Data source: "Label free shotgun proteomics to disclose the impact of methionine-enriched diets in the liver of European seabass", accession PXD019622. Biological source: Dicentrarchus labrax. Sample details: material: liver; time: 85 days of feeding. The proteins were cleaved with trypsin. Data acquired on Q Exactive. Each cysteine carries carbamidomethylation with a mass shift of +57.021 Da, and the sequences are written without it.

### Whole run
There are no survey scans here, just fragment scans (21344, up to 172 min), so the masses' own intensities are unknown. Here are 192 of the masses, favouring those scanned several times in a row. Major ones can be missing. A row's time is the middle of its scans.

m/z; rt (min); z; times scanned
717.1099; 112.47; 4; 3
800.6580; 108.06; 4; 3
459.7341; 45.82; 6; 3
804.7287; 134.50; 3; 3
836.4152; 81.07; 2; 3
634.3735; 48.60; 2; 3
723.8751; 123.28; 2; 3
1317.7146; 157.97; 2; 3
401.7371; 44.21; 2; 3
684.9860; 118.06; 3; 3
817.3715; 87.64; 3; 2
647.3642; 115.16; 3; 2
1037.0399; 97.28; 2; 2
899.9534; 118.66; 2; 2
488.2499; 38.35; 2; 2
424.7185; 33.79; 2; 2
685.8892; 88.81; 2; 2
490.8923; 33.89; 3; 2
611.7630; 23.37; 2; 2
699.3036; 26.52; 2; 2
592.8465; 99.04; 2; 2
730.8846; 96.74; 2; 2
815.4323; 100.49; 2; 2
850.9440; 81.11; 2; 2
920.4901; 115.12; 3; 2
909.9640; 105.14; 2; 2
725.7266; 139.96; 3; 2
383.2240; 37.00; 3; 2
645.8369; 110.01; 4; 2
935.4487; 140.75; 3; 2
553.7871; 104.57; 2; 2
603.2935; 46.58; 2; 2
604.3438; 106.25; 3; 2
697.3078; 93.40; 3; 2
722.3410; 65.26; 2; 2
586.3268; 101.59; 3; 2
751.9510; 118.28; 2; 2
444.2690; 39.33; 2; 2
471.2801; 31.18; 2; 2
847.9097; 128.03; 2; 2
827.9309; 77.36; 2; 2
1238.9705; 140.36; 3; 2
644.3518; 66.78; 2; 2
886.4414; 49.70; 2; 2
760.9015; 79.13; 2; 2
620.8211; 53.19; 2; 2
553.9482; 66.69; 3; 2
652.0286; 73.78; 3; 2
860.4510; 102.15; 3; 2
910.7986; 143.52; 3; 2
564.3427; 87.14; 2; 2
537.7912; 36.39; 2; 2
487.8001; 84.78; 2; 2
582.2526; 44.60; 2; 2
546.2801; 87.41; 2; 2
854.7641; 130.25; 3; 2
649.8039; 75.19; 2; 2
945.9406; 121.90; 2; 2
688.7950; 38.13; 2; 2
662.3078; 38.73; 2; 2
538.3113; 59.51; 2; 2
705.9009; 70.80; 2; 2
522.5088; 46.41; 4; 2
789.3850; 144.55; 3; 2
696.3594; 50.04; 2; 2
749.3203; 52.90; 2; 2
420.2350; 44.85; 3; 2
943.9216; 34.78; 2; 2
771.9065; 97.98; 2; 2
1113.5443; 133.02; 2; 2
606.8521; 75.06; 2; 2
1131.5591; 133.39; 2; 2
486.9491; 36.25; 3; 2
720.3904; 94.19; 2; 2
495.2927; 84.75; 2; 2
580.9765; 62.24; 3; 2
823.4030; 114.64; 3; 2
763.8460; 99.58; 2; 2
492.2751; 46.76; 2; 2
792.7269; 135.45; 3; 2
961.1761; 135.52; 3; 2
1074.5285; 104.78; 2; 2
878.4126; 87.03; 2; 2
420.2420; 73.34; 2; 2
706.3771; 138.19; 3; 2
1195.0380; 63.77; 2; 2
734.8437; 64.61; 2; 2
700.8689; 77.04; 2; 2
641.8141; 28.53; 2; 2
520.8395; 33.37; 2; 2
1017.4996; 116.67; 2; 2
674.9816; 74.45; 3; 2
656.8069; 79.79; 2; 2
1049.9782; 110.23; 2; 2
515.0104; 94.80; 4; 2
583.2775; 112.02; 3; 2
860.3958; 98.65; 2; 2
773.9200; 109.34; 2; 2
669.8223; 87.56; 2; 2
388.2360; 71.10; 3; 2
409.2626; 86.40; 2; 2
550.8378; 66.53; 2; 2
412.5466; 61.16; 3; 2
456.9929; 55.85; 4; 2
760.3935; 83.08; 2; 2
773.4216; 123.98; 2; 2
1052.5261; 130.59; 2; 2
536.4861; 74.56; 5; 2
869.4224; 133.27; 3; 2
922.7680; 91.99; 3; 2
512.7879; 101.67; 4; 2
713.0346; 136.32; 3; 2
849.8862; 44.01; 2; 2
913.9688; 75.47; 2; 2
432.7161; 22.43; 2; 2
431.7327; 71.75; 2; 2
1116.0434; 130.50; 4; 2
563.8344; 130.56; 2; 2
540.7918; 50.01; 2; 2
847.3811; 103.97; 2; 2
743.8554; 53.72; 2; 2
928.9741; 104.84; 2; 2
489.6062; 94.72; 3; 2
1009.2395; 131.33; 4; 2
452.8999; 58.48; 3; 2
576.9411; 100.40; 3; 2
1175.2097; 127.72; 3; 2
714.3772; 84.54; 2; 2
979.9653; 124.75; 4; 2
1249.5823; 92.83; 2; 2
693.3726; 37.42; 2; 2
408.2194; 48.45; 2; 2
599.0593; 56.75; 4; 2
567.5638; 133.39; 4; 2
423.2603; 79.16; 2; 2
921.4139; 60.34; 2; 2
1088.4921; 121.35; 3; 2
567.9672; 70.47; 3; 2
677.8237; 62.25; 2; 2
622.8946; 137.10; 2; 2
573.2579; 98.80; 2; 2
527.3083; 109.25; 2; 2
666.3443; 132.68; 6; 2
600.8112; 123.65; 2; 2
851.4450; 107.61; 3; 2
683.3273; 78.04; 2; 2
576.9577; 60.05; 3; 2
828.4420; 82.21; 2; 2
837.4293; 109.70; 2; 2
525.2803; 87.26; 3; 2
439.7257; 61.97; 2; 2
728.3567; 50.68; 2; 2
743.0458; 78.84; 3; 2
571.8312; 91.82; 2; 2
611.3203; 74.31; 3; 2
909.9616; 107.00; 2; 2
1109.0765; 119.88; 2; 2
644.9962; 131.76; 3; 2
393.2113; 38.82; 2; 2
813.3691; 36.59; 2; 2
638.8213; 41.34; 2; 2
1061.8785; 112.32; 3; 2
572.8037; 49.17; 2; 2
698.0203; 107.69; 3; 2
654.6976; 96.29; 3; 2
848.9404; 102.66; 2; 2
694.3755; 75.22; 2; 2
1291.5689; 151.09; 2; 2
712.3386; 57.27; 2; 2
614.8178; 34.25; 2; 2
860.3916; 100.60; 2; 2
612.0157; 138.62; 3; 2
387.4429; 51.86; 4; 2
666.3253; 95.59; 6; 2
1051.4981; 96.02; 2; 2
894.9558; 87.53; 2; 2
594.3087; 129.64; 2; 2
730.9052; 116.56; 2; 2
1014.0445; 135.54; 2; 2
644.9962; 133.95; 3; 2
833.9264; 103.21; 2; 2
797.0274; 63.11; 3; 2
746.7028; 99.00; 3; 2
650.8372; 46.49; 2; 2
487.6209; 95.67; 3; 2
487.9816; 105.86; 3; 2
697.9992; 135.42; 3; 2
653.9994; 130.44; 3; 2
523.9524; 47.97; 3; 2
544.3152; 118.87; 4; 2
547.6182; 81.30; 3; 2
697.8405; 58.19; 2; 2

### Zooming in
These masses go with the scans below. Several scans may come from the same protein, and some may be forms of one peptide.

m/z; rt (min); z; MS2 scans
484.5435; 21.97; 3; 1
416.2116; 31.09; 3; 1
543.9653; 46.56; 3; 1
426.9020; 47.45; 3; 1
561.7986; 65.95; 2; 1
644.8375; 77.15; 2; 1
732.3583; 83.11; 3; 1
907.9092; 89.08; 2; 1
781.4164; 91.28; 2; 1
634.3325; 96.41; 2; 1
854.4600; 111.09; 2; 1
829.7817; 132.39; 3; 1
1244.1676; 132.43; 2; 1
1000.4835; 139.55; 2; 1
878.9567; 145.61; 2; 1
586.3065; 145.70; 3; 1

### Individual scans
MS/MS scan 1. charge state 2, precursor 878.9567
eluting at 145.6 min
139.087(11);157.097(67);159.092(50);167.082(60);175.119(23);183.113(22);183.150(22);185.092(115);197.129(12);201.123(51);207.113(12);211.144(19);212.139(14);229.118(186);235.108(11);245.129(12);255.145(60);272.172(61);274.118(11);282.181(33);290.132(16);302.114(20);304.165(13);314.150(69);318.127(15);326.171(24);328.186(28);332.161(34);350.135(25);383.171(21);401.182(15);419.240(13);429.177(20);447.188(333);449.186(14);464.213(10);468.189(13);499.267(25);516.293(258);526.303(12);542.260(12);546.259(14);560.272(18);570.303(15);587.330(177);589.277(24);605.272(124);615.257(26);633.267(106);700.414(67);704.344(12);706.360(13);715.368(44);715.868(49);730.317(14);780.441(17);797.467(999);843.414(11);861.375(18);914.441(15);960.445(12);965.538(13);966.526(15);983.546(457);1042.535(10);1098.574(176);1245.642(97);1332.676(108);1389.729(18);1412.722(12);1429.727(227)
Candidate peptides:
1. LDVPSFDWPIAPFPR - confident
Fragment ions:
157.097: internal-PS-28
159.092: immonium W
167.082: internal-PS-18
175.119: y(1)
183.150: internal-PI-28
185.092: internal-PS
197.129: internal-VP
201.123: a(2)
207.113: internal-SF-28
211.144: internal-PI
229.118: b(2)
235.108: internal-SF
245.129: internal-PF
255.145: y(2)-17
272.172: y(2)
274.118: internal-DW-28
282.181: internal-PIA
302.114: internal-DW
314.150: internal-PSF-18
328.186: b(3)
332.161: internal-PSF
350.135: internal-SFD
419.240: y(3)
447.188: internal-PSFD
499.267: y(4)-17
516.293: y(4)
526.303: internal-PIAPF
570.303: y(5)-17
587.330: y(5)
633.267: internal-PSFDW
700.414: y(6)
706.360: y(12)-18^2
715.368: y(12)^2
715.868: y(12)^2+i
730.317: internal-PSFDWP
780.441: y(7)-17
797.467: y(7)
960.445: b(8)
966.526: y(8)-17
983.546: y(8)
1098.574: y(9)
1245.642: y(10)
1332.676: y(11)
1429.727: y(12)

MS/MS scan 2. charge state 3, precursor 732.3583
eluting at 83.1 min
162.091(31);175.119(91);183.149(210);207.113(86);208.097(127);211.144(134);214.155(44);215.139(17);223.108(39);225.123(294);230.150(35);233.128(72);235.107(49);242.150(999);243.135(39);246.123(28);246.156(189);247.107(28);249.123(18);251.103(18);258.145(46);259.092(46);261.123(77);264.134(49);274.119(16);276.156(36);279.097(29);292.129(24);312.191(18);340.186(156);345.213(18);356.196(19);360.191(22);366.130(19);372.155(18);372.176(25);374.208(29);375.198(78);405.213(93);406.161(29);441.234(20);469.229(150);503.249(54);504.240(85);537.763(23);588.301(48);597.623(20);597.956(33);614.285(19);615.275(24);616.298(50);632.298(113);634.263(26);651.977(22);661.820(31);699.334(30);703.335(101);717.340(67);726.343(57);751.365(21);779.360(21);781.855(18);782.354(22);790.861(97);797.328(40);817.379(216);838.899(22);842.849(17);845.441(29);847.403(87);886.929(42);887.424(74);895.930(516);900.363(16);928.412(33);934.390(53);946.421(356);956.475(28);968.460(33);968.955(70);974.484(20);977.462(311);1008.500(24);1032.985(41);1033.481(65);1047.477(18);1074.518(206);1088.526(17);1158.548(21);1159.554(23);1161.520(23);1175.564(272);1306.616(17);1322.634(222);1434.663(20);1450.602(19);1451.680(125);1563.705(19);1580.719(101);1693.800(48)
Candidate peptides:
1. LQYPLEEFTKENAQEEAR - confident
Fragment ions:
175.119: y(1)
183.149: internal-PL-28
211.144: internal-PL
214.155: a(2)
215.139: internal-LE-28
225.123: b(2)-17
230.150: internal-TK
233.128: internal-YP-28
242.150: b(2)
243.135: internal-LE
246.156: y(2)
249.123: internal-FT
258.145: internal-KE
259.092: internal-EE
261.123: internal-YP
264.134: internal-QY-28
292.129: internal-QY
340.186: internal-PLE
372.176: internal-LEE
374.208: internal-YPL
375.198: y(3)
405.213: b(3)
406.161: internal-EEF
469.229: internal-PLEE
503.249: internal-YPLE
504.240: y(4)
537.763: y(9)^2
597.623: y(15)^3
597.956: y(15)^3+i
614.285: y(5)-18
615.275: y(5)-17
616.298: internal-PLEEF
632.298: y(5)
651.977: y(16)^3
661.820: y(11)^2
703.335: y(6)
717.340: y(12)-18^2
726.343: y(12)^2
781.855: y(13)-18^2
782.354: y(13)-17^2
790.861: y(13)^2
817.379: y(7)
838.899: y(14)-17^2
847.403: y(14)^2
886.929: y(15)-18^2
887.424: y(15)-17^2
895.930: y(15)^2
928.412: y(8)-18
946.421: y(8)
968.460: y(16)-18^2
968.955: y(16)-17^2
977.462: y(16)^2
1032.985: y(17)-17^2
1033.481: y(17)-17^2+i
1074.518: y(9)
1158.548: y(10)-17
1159.554: y(10)-17+i
1175.564: y(10)
1322.634: y(11)
1451.680: y(12)
1580.719: y(13)
1693.800: y(14)

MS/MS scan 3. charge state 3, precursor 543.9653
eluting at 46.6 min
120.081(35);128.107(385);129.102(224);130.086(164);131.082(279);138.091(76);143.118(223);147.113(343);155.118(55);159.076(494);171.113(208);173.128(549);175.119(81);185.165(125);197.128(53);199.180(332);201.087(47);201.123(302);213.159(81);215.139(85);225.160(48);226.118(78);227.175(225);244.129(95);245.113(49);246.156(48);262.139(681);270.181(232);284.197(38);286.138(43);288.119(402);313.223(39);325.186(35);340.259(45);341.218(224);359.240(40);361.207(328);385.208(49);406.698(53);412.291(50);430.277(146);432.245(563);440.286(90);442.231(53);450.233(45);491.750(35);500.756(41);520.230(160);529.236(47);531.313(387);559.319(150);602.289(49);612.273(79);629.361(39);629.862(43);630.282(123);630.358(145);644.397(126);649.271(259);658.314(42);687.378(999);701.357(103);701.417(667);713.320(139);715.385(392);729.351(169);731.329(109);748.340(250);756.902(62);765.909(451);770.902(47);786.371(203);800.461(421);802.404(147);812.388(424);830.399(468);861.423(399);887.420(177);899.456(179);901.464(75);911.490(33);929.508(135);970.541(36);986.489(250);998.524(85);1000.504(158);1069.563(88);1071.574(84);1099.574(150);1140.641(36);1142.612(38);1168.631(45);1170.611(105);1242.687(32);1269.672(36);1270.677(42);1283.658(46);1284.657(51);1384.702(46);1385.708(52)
Candidate peptides:
1. VTGDREATVGLVAVDK - likely
Fragment ions:
129.102: y(1)-18
130.086: y(1)-17
147.113: y(1)
173.128: a(2)
201.123: b(2)
244.129: y(2)-18
245.113: y(2)-17
262.139: y(2)
270.181: internal-VGL
284.197: internal-LVA
286.138: internal-AVD
341.218: internal-GLVA
361.207: y(3)
385.208: internal-VAVD
406.698: b(8)-18^2
432.245: y(4)
531.313: y(5)
629.361: y(12)^2
629.862: y(12)^2+i
644.397: y(6)
658.314: b(6)
701.357: a(7)
701.417: y(7)
715.385: y(14)^2
729.351: b(7)
756.902: y(15)-18^2
765.909: y(15)^2
802.404: a(8)
812.388: b(8)-18
830.399: b(8)
986.489: b(10)
1071.574: a(11)
1099.574: b(11)
1269.672: b(13)
1270.677: b(13)+i

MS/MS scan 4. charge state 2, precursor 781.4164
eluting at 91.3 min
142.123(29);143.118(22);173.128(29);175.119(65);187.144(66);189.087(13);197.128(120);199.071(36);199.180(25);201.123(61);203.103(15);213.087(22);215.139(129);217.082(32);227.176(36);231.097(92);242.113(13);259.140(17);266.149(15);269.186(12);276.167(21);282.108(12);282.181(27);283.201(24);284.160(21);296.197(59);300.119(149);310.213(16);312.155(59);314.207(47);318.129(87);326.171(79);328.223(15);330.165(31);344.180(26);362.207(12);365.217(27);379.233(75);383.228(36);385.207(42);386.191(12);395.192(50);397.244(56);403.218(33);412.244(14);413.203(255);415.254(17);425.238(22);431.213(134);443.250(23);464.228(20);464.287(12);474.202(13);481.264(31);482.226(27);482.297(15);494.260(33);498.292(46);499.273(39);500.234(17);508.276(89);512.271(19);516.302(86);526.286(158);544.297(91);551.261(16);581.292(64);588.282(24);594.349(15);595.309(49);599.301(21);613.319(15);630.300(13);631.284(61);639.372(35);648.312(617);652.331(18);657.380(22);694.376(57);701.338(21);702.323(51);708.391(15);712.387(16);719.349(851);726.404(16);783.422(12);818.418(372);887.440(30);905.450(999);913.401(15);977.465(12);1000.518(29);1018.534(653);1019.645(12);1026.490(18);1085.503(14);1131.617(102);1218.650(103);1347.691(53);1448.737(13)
Candidate peptides:
1. ITESLLSVAPSGMTR - confident
Fragment ions:
173.128: internal-SL-28
175.119: y(1)
187.144: a(2)
189.087: internal-ES-28
197.128: b(2)-18
199.071: internal-ES-18
199.180: internal-LL-28
201.123: internal-SL
203.103: internal-TE-28
213.087: internal-TE-18
215.139: b(2)
217.082: internal-ES
227.176: internal-LL
231.097: internal-TE
242.113: internal-PSG
259.140: y(2)-17
276.167: y(2)
296.197: internal-SLL-18
300.119: internal-TES-18
312.155: internal-ESL-18
314.207: internal-SLL
318.129: internal-TES
326.171: b(3)-18
330.165: internal-ESL
344.180: b(3)
403.218: a(4)
413.203: b(4)-18
431.213: b(4)
443.250: internal-ESLL
464.228: y(4)
474.202: internal-PSGMT
516.302: a(5)
526.286: b(5)-18
544.297: b(5)
551.261: y(5)
630.300: y(6)-18
631.284: y(6)-17
639.372: b(6)-18
648.312: y(6)
657.380: b(6)
701.338: y(7)-18
702.323: y(7)-17
719.349: y(7)
726.404: b(7)-18
818.418: y(8)
887.440: y(9)-18
905.450: y(9)
1000.518: y(10)-18
1018.534: y(10)
1131.617: y(11)
1218.650: y(12)
1347.691: y(13)
1448.737: y(14)

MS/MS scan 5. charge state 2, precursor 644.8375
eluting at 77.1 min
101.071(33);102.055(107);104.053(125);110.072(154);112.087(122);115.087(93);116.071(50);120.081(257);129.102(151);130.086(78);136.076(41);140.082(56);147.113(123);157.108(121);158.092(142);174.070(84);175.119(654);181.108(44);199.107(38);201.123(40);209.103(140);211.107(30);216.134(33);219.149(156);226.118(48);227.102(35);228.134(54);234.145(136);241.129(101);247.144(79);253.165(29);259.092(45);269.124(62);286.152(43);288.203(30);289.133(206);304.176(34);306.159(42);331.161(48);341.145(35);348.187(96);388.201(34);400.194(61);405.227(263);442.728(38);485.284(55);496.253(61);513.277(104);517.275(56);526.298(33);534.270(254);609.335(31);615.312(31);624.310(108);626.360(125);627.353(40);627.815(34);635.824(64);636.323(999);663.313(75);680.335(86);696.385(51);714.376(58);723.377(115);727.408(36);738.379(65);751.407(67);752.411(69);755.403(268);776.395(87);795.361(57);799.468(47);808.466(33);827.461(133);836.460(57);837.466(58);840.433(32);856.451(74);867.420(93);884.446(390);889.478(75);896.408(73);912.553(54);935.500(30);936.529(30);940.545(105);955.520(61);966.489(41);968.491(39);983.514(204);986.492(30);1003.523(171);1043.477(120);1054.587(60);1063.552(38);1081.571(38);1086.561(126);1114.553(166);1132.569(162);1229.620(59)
Candidate peptides:
1. RENLLEEVMR - confident
Fragment ions:
102.055: immonium E
104.053: immonium M
112.087: immonium R-17
157.108: y(1)-18
158.092: y(1)-17
175.119: y(1)
228.134: internal-NL
259.092: internal-EE
269.124: b(2)-17
286.152: b(2)
289.133: y(2)-17
306.159: y(2)
388.201: y(3)-17
400.194: b(3)
405.227: y(3)
442.728: b(7)^2
485.284: a(4)
496.253: b(4)-17
513.277: b(4)
534.270: y(4)
609.335: b(5)-17
626.360: b(5)
636.323: prec-17^2
663.313: y(5)
727.408: a(6)
738.379: b(6)-17
755.403: b(6)
776.395: y(6)
856.451: a(7)
867.420: b(7)-17
884.446: b(7)
889.478: y(7)
955.520: a(8)
966.489: b(8)-17
983.514: b(8)
986.492: y(8)-17
1003.523: y(8)
1086.561: a(9)
1114.553: b(9)
1132.569: y(9)

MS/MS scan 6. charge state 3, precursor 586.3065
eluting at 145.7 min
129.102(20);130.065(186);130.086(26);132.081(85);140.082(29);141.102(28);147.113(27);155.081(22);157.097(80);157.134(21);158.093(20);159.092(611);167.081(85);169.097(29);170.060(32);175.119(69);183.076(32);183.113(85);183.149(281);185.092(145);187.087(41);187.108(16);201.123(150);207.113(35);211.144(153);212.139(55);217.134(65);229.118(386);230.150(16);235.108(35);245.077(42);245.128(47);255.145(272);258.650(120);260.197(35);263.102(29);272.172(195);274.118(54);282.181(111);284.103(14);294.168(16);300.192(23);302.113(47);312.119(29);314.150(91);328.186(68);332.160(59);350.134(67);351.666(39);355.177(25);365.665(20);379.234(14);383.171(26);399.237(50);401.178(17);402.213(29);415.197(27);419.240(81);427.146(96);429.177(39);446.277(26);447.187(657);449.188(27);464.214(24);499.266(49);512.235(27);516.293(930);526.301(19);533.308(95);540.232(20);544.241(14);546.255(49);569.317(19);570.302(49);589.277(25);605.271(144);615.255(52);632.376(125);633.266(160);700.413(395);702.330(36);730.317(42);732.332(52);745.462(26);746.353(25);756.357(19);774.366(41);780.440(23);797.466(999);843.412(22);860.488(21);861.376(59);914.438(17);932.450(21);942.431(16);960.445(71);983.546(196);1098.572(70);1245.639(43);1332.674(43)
Same neutral mass as scan 1, in a different charge state and at about the same time. Recurring here: scan 1's y(3), y(4), y(6), y(7), y(8), y(9), y(10) and y(11).
Candidate peptides:
1. LDVPSFDWPIAPFPR - confident
Fragment ions:
141.102: internal-AP-28
157.097: internal-PS-28
158.093: y(1)-17
159.092: immonium W
167.081: internal-PS-18
169.097: internal-AP
175.119: y(1)
183.149: internal-PI-28
185.092: internal-PS
201.123: a(2)
207.113: internal-SF-28
211.144: internal-PI
217.134: internal-PF-28
229.118: b(2)
235.108: internal-SF
245.128: internal-PF
255.145: y(2)-17
258.650: y(4)^2
263.102: internal-FD
272.172: y(2)
274.118: internal-DW-28
282.181: internal-PIA
294.168: y(5)^2
300.192: a(3)
302.113: internal-DW
314.150: internal-PSF-18
328.186: b(3)
332.160: internal-PSF
350.134: internal-SFD
379.234: internal-PIAP
399.237: y(7)^2
402.213: y(3)-17
419.240: y(3)
447.187: internal-PSFD
499.266: y(4)-17
516.293: y(4)
526.301: internal-PIAPF
570.302: y(5)-17
633.266: internal-PSFDW
700.413: y(6)
730.317: internal-PSFDWP
756.357: b(7)-18
774.366: b(7)
780.440: y(7)-17
797.466: y(7)
932.450: a(8)
942.431: b(8)-18
960.445: b(8)
983.546: y(8)
1098.572: y(9)
1245.639: y(10)
1332.674: y(11)

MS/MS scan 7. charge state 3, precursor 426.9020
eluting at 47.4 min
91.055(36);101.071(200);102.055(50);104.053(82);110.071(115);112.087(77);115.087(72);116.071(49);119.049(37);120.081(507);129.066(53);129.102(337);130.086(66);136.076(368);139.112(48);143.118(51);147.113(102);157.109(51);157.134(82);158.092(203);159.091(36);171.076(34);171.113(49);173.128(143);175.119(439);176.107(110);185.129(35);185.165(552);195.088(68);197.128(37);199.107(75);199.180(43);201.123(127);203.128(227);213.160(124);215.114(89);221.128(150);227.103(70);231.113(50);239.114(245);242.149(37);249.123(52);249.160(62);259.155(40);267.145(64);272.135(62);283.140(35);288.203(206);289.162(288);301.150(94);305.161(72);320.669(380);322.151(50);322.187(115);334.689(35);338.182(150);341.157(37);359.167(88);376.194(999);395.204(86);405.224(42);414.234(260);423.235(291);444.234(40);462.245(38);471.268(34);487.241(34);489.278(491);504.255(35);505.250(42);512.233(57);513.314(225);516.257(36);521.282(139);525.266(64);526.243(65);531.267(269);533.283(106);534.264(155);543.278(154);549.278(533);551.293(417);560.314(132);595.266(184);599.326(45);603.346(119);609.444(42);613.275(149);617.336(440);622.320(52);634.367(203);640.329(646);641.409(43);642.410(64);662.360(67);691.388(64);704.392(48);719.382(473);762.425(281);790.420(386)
Candidate peptides:
1. RFGTSLGALSGGR - confident
Fragment ions:
112.087: immonium R-17
120.081: immonium F
157.109: y(1)-18
158.092: y(1)-17
175.119: y(1)
215.114: y(2)-17
242.149: internal-LGA
272.135: y(3)-17
289.162: y(3)
359.167: y(4)-17
376.194: y(4)
444.234: b(4)-18
462.245: b(4)
471.268: y(5)-18
489.278: y(5)
521.282: a(5)
531.267: b(5)-18
549.278: b(5)
560.314: y(6)
599.326: y(7)-18
617.336: y(7)
634.367: a(6)
662.360: b(6)
691.388: a(7)
719.382: b(7)
762.425: a(8)
790.420: b(8)

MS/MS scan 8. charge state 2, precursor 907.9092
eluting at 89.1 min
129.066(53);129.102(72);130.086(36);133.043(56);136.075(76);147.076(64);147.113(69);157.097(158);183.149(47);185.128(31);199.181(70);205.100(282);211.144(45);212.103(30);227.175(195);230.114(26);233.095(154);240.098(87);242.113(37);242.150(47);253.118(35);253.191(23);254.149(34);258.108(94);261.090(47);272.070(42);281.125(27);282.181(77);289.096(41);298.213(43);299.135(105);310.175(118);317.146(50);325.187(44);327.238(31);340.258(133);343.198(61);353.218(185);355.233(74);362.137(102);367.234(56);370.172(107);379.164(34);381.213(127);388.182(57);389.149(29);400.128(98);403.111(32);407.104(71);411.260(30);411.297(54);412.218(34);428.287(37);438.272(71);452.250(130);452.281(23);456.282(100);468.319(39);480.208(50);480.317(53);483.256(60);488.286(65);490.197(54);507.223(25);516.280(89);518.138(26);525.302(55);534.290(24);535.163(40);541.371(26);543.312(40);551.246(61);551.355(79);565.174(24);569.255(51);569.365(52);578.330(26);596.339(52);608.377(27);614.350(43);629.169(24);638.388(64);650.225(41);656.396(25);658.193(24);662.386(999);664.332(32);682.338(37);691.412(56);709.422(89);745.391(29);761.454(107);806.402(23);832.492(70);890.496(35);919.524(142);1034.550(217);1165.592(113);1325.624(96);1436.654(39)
Candidate peptides:
1. TMEQCMDSAVPLAAYK - confident
Fragment ions:
129.102: y(1)-18
130.086: y(1)-17
133.043: immonium C(cam)
136.075: immonium Y
147.113: y(1)
183.149: internal-PL-28
185.128: internal-LA
205.100: a(2)
211.144: internal-PL
230.114: internal-EQ-28
233.095: b(2)
240.098: internal-EQ-18
258.108: internal-EQ
261.090: internal-ME
282.181: internal-PLA
289.096: internal-QC
310.175: y(2)
353.218: internal-PLAA
362.137: b(3)
381.213: y(3)
389.149: internal-MEQ
407.104: internal-CMD
452.250: y(4)
490.197: b(4)
516.280: internal-PLAAY
535.163: internal-QCMD
650.225: b(5)
662.386: y(6)
761.454: y(7)
832.492: y(8)
919.524: y(9)
1034.550: y(10)
1165.592: y(11)
1325.624: y(12)
1436.654: y(13)-17

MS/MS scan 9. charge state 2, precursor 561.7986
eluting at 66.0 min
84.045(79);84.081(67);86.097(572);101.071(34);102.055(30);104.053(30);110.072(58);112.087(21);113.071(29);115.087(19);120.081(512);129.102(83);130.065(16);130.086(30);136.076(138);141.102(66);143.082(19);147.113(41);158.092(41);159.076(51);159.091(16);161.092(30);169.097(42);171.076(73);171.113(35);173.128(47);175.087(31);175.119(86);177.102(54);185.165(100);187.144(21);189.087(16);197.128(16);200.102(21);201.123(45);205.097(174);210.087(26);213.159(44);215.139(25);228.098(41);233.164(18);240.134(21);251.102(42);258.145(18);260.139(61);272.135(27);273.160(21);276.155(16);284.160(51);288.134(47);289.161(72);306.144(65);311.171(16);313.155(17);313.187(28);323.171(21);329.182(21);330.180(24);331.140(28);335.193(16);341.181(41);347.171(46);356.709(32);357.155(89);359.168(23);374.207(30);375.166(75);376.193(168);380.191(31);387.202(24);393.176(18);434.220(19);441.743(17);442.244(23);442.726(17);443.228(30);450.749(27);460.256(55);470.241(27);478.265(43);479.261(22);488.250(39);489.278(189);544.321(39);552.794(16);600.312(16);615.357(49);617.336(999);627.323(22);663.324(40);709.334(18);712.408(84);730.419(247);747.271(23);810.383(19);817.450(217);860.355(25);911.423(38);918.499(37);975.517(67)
Relative to scan 7, the neutral mass is about 156.10 Da lighter. The peaks in common include scan 7's y(1), y(3), y(4), y(5) and y(7). Moved by the same mass: that scan's b(4) to 306.144 (b(3) here), b(5) to 393.176 (b(4) here).
Candidate peptides:
1. FGTSLGALSGGR - confident
Fragment ions:
86.097: immonium L/I
112.087: immonium R-17
120.081: immonium F
158.092: y(1)-17
159.076: internal-GT
161.092: internal-TS-28
171.076: internal-TS-18
171.113: internal-LG
173.128: internal-SL-28
175.119: y(1)
177.102: a(2)
189.087: internal-TS
201.123: internal-SL
205.097: b(2)
240.134: internal-SLG-18
258.145: internal-SLG
272.135: y(3)-17
288.134: b(3)-18
289.161: y(3)
306.144: b(3)
329.182: internal-SLGA
356.709: y(8)-18^2
359.168: y(4)-17
375.166: b(4)-18
376.193: y(4)
393.176: b(4)
450.749: y(10)-18^2
479.261: y(11)-18^2
488.250: b(5)-18
489.278: y(5)
552.794: prec-18^2
600.312: y(7)-17
617.336: y(7)
712.408: y(8)-18
730.419: y(8)
817.450: y(9)
918.499: y(10)
975.517: y(11)

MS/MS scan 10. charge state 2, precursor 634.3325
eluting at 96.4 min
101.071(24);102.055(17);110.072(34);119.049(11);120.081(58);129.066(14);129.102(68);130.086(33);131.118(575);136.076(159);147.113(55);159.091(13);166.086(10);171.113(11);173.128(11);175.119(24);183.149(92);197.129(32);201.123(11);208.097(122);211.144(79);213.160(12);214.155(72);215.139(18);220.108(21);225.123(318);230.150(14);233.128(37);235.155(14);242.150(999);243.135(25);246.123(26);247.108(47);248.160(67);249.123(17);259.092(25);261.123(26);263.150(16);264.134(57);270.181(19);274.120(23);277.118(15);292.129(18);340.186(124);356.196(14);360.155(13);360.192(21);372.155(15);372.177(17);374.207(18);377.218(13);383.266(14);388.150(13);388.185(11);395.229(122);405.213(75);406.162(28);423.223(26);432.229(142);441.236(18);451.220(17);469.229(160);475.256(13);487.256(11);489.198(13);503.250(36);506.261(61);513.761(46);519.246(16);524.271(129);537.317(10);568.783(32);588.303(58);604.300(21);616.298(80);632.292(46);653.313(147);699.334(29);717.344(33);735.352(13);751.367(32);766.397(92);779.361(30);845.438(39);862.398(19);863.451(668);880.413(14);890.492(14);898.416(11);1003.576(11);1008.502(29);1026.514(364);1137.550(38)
Against scan 2, the neutral mass is about 927.40 Da lighter. Shared peaks include scan 2's b(2) and b(3). Shifted by that mass: that scan's y(9) to 147.113 (y(1) here), y(10) to 248.160 (y(2) here), y(11) to 395.229 (y(3) here), y(12) to 524.271 (y(4) here), y(13) to 653.313 (y(5) here).
Candidate peptides:
1. LQYPLEEFTK - confident
Fragment ions:
101.071: immonium Q
102.055: immonium E
120.081: immonium F
129.102: y(1)-18
130.086: y(1)-17
136.076: immonium Y
147.113: y(1)
183.149: internal-PL-28
211.144: internal-PL
214.155: a(2)
215.139: internal-LE-28
225.123: b(2)-17
230.150: y(2)-18
233.128: internal-YP-28
242.150: b(2)
243.135: internal-LE
248.160: y(2)
249.123: internal-FT
259.092: internal-EE
261.123: internal-YP
264.134: internal-QY-28
277.118: internal-EF
292.129: internal-QY
340.186: internal-PLE
372.177: internal-LEE
374.207: internal-YPL
377.218: a(3)
388.150: internal-EEF-18
388.185: b(3)-17
395.229: y(3)
405.213: b(3)
406.162: internal-EEF
423.223: y(7)-18^2
432.229: y(7)^2
469.229: internal-PLEE
503.250: internal-YPLE
506.261: y(4)-18
513.761: y(8)^2
519.246: internal-LEEF
524.271: y(4)
568.783: y(9)-18^2
616.298: internal-PLEEF
653.313: y(5)
717.344: internal-PLEEFT
766.397: y(6)
845.438: y(7)-18
863.451: y(7)
1008.502: y(8)-18
1026.514: y(8)
1137.550: y(9)-17

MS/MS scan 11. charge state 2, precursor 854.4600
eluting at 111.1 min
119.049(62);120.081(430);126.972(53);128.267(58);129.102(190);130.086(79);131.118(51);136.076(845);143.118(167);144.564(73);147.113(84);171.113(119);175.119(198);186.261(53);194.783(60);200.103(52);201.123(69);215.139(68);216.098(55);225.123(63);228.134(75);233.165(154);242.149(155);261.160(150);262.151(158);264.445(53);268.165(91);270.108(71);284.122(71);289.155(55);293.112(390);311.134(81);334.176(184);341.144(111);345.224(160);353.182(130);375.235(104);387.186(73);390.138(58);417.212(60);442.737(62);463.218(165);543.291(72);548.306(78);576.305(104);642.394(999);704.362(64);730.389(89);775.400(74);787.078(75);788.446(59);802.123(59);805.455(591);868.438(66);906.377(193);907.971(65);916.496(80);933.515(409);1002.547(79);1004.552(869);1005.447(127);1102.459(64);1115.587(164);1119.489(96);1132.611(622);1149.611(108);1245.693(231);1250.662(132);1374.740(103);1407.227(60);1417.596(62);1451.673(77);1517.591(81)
Candidate peptides:
1. GLYELQAQYPGILSR - confident
Fragment ions:
136.076: immonium Y
143.118: a(2)
171.113: b(2)
175.119: y(1)
200.103: internal-QA
201.123: internal-LS
242.149: internal-LQ
262.151: y(2)
268.165: internal-PGI
293.112: internal-YE
334.176: b(3)
375.235: y(3)
463.218: b(4)
548.306: a(5)
576.305: b(5)
642.394: y(6)
704.362: b(6)
775.400: b(7)
805.455: y(7)
916.496: y(8)-17
933.515: y(8)
1004.552: y(9)
1115.587: y(10)-17
1132.611: y(10)
1245.693: y(11)
1374.740: y(12)

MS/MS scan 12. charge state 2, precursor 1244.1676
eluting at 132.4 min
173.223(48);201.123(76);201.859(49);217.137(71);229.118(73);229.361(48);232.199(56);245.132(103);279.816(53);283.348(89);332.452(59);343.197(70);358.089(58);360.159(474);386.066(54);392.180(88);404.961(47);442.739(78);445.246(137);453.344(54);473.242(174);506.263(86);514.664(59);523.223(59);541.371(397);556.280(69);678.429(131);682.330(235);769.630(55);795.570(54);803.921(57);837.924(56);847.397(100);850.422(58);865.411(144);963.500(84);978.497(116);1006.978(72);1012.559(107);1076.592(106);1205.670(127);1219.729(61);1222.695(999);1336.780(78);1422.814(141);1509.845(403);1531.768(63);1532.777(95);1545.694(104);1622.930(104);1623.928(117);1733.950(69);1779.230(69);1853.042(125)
Candidate peptides:
1. MLDIYTQISSIPIGYNHPALLK - confident
Fragment ions:
201.123: internal-IS
217.137: a(2)
229.118: internal-LD
245.132: b(2)
343.197: internal-TQI
360.159: b(3)
392.180: internal-DIY
445.246: a(4)
473.242: b(4)
506.263: internal-IYTQ
541.371: y(5)
678.429: y(6)
682.330: internal-PIGYNH
847.397: b(7)-18
865.411: b(7)
978.497: b(8)
1012.559: y(9)
1205.670: y(11)-17
1222.695: y(11)
1422.814: y(13)
1509.845: y(14)
1622.930: y(15)
1623.928: y(15)+i
1733.950: y(16)-17

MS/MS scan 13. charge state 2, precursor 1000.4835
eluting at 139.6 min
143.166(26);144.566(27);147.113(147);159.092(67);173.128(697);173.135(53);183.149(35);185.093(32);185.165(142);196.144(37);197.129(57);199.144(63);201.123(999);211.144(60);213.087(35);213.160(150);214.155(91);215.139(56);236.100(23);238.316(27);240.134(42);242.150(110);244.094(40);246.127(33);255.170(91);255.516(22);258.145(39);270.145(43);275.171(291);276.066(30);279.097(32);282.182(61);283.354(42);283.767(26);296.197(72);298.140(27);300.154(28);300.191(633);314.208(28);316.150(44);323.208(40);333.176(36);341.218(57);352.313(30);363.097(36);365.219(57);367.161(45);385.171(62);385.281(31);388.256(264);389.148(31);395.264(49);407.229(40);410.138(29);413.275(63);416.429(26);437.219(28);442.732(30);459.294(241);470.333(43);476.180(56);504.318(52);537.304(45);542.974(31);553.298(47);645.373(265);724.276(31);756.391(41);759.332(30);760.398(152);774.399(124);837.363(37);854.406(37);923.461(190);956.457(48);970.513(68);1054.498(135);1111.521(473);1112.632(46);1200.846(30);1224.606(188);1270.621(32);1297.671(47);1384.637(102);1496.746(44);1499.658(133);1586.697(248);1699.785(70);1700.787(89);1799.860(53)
Candidate peptides:
1. TVVLSDCLGMYDWALGAK picked at isotope +1 - probable
Fragment ions:
147.113: y(1)
159.092: immonium W
173.128: a(2)
185.165: internal-VL-28
199.144: internal-VV
201.123: b(2)
213.160: internal-VL
242.150: internal-ALG
258.145: y(3)-17
275.171: y(3)
276.066: internal-DC
279.097: internal-YD
282.182: b(3)-18
298.140: internal-LSD-18
300.191: b(3)
316.150: internal-LSD
363.097: internal-SDC
385.281: a(4)
388.256: y(4)
389.148: internal-DCL
395.264: b(4)-18
410.138: internal-MYD
413.275: b(4)
459.294: y(5)
476.180: internal-LSDC
645.373: y(6)
760.398: y(7)
923.461: y(8)
1054.498: y(9)
1111.521: y(10)
1224.606: y(11)
1384.637: y(12)
1499.658: y(13)
1586.697: y(14)
1699.785: y(15)
1700.787: y(15)+i

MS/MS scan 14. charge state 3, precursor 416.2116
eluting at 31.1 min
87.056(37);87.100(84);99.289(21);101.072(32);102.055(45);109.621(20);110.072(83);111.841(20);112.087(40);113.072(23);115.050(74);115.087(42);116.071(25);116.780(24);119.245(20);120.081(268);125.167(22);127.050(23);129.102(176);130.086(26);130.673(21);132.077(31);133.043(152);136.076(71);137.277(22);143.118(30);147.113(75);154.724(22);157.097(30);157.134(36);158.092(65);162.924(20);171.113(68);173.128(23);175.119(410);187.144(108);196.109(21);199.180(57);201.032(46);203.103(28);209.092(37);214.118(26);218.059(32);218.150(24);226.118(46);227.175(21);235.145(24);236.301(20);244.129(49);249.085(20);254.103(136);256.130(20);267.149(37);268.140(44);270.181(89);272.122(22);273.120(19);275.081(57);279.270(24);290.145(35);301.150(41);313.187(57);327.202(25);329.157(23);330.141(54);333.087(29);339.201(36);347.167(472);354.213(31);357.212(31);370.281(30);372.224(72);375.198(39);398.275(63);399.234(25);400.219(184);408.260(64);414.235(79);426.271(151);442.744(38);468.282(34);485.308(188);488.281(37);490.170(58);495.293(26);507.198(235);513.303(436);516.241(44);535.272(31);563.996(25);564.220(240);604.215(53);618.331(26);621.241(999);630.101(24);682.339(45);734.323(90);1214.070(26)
Candidate peptides:
1. DKGVLLGGCGDR - confident
Fragment ions:
87.056: internal-GG-28
112.087: immonium R-17
115.050: internal-GG
129.102: internal-GV-28
133.043: immonium C(cam)
143.118: internal-LG-28
157.097: internal-GV
158.092: y(1)-17
171.113: internal-LG
175.119: y(1)
199.180: internal-LL-28
218.059: internal-GC
226.118: b(2)-18
227.175: internal-LL
244.129: b(2)
254.103: y(4)^2
270.181: internal-GVL
273.120: y(2)-17
275.081: internal-GGC
290.145: y(2)
301.150: b(3)
329.157: y(3)-18
330.141: y(3)-17
333.087: internal-CGD
347.167: y(3)
372.224: a(4)
398.275: internal-KGVL
400.219: b(4)
485.308: a(5)
490.170: y(4)-17
495.293: b(5)-18
507.198: y(4)
513.303: b(5)
564.220: y(5)
604.215: y(6)-17
621.241: y(6)
734.323: y(7)

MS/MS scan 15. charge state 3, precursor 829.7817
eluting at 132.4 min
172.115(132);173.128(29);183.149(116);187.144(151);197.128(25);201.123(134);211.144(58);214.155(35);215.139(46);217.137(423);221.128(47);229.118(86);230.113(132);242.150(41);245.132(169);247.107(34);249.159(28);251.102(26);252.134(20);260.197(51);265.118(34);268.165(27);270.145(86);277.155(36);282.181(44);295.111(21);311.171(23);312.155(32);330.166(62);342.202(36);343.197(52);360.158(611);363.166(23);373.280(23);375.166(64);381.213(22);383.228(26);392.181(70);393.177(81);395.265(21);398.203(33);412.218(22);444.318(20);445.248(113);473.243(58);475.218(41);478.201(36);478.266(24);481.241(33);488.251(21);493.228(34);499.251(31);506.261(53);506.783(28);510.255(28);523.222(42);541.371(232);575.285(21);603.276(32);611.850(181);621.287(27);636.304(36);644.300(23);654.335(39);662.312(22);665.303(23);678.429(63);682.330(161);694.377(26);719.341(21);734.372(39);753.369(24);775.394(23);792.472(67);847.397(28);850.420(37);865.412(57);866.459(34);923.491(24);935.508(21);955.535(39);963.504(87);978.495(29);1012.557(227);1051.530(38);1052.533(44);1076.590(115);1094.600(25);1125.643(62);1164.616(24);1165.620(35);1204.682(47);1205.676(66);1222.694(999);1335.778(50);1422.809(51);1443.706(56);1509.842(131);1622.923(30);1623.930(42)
The same neutral mass as scan 12, in a different charge state and at about the same time. Shared peaks include that scan's b(8), y(5), y(6), y(9), y(11), y(13), y(14) and y(15).
Candidate peptides:
1. MLDIYTQISSIPIGYNHPALLK - confident
Fragment ions:
173.128: internal-IS-28
183.149: internal-IP-28
187.144: y(3)^2
201.123: internal-IS
211.144: internal-IP
214.155: internal-QI-28
217.137: a(2)
229.118: internal-LD
230.113: internal-TQ
242.150: internal-QI
245.132: b(2)
247.107: internal-YT-18
249.159: internal-IY-28
260.197: y(2)
265.118: internal-YT
268.165: internal-PIG
277.155: internal-IY
282.181: internal-PAL
342.202: internal-LDI
343.197: internal-TQI
360.158: b(3)
373.280: y(3)
375.166: internal-YTQ-18
392.181: internal-DIY
393.177: internal-YTQ
395.265: internal-PALL
444.318: y(4)
445.248: a(4)
473.243: b(4)
493.228: internal-DIYT
506.261: internal-IYTQ
506.783: y(9)^2
541.371: y(5)
611.850: y(11)^2
636.304: b(5)
678.429: y(6)
682.330: internal-PIGYNH
719.341: b(6)-18
792.472: y(7)
847.397: b(7)-18
865.412: b(7)
955.535: y(8)
978.495: b(8)
1012.557: y(9)
1125.643: y(10)
1205.676: y(11)-17
1222.694: y(11)
1335.778: y(12)
1422.809: y(13)
1509.842: y(14)
1622.923: y(15)
1623.930: y(15)+i

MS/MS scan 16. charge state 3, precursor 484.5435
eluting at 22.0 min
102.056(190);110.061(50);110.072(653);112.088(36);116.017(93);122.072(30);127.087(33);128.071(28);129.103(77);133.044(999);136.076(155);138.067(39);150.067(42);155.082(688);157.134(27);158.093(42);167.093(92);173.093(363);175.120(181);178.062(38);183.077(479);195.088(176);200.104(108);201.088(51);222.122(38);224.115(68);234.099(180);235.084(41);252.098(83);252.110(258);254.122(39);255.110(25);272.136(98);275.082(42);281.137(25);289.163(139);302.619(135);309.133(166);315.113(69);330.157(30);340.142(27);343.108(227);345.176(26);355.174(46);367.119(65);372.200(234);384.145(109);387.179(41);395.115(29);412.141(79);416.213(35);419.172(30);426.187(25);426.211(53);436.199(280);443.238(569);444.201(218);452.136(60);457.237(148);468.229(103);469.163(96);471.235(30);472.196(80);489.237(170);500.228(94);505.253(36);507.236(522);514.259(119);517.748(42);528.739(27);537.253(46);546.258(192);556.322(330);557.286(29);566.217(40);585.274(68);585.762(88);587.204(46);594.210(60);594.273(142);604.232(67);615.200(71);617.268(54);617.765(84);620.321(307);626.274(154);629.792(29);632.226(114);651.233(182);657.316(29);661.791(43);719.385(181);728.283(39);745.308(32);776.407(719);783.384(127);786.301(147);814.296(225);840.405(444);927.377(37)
Candidate peptides:
1. EACGGHGYLAM(+15.99)NR - confident
Fragment ions:
102.056: a(1)
110.072: immonium H
112.088: immonium R-17
133.044: immonium C(cam)
136.076: immonium Y
158.093: y(1)-17
173.093: a(2)
175.120: y(1)
183.077: b(2)-18
201.088: b(2)
222.122: y(4)-64^2
252.110: internal-GGH
254.122: y(4)^2
272.136: y(2)-17
275.082: internal-CGG
289.163: y(2)
309.133: internal-GGHG
343.108: b(3)-18
372.200: y(3)-64
412.141: internal-CGGH
419.172: y(3)-17
436.199: y(3)
443.238: y(4)-64
457.237: y(8)-64^2
471.235: internal-HGYL
489.237: y(8)^2
507.236: y(4)
514.259: y(10)-64^2
517.748: y(9)^2
546.258: y(10)^2
556.322: y(5)-64
594.210: b(6)-18
594.273: y(11)-64^2
617.765: y(11)-17^2
620.321: y(5)
626.274: y(11)^2
629.792: y(12)-64^2
651.233: b(7)-18
661.791: y(12)^2
719.385: y(6)-64
776.407: y(7)-64
783.384: y(6)
814.296: b(8)-18
840.405: y(7)
927.377: b(9)-18

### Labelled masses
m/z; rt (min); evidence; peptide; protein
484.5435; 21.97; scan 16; EACGGHGYLAM(+15.99)NR; Acyl-coenzyme A oxidase (A0A8C4GXS4)
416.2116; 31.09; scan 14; DKGVLLGGCGDR; abat
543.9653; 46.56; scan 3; VTGDREATVGLVAVDK (uncertain); -
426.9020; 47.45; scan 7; RFGTSLGALSGGR; Acyl-coenzyme A oxidase (A0A8C4GXS4)
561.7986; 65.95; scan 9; FGTSLGALSGGR; Acyl-coenzyme A oxidase (A0A8C4GXS4)
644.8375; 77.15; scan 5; RENLLEEVMR; abat
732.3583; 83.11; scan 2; LQYPLEEFTKENAQEEAR; abat
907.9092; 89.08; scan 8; TMEQCMDSAVPLAAYK; Acyl-coenzyme A oxidase (A0A8C4GXS4)
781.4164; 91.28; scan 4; ITESLLSVAPSGMTR; abat
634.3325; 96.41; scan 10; LQYPLEEFTK; abat
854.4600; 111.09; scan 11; GLYELQAQYPGILSR; abat
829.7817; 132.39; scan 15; MLDIYTQISSIPIGYNHPALLK; abat
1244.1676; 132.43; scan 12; MLDIYTQISSIPIGYNHPALLK; abat
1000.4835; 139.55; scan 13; TVVLSDCLGMYDWALGAK picked at isotope +1; Acyl-coenzyme A oxidase (A0A8C4GXS4)
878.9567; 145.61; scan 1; LDVPSFDWPIAPFPR; abat
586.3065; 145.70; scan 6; LDVPSFDWPIAPFPR; abat

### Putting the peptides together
- Scans 1, 2, 4, 5, 6, 10, 11, 12, 14 and 15: 8 peptides of 4-aminobutyrate aminotransferase, mitochondrial (abat, A0A8C4DR52). These scans cover residues 93-114, 143-157, 236-268, 401-410, 418-432 and 459-470 of its 500 residues.
- Scans 7, 8, 9, 13 and 16: 5 peptides of Acyl-coenzyme A oxidase (A0A8C4GXS4). These scans cover residues 163-180, 356-368, 484-496 and 564-579 of its 731 residues.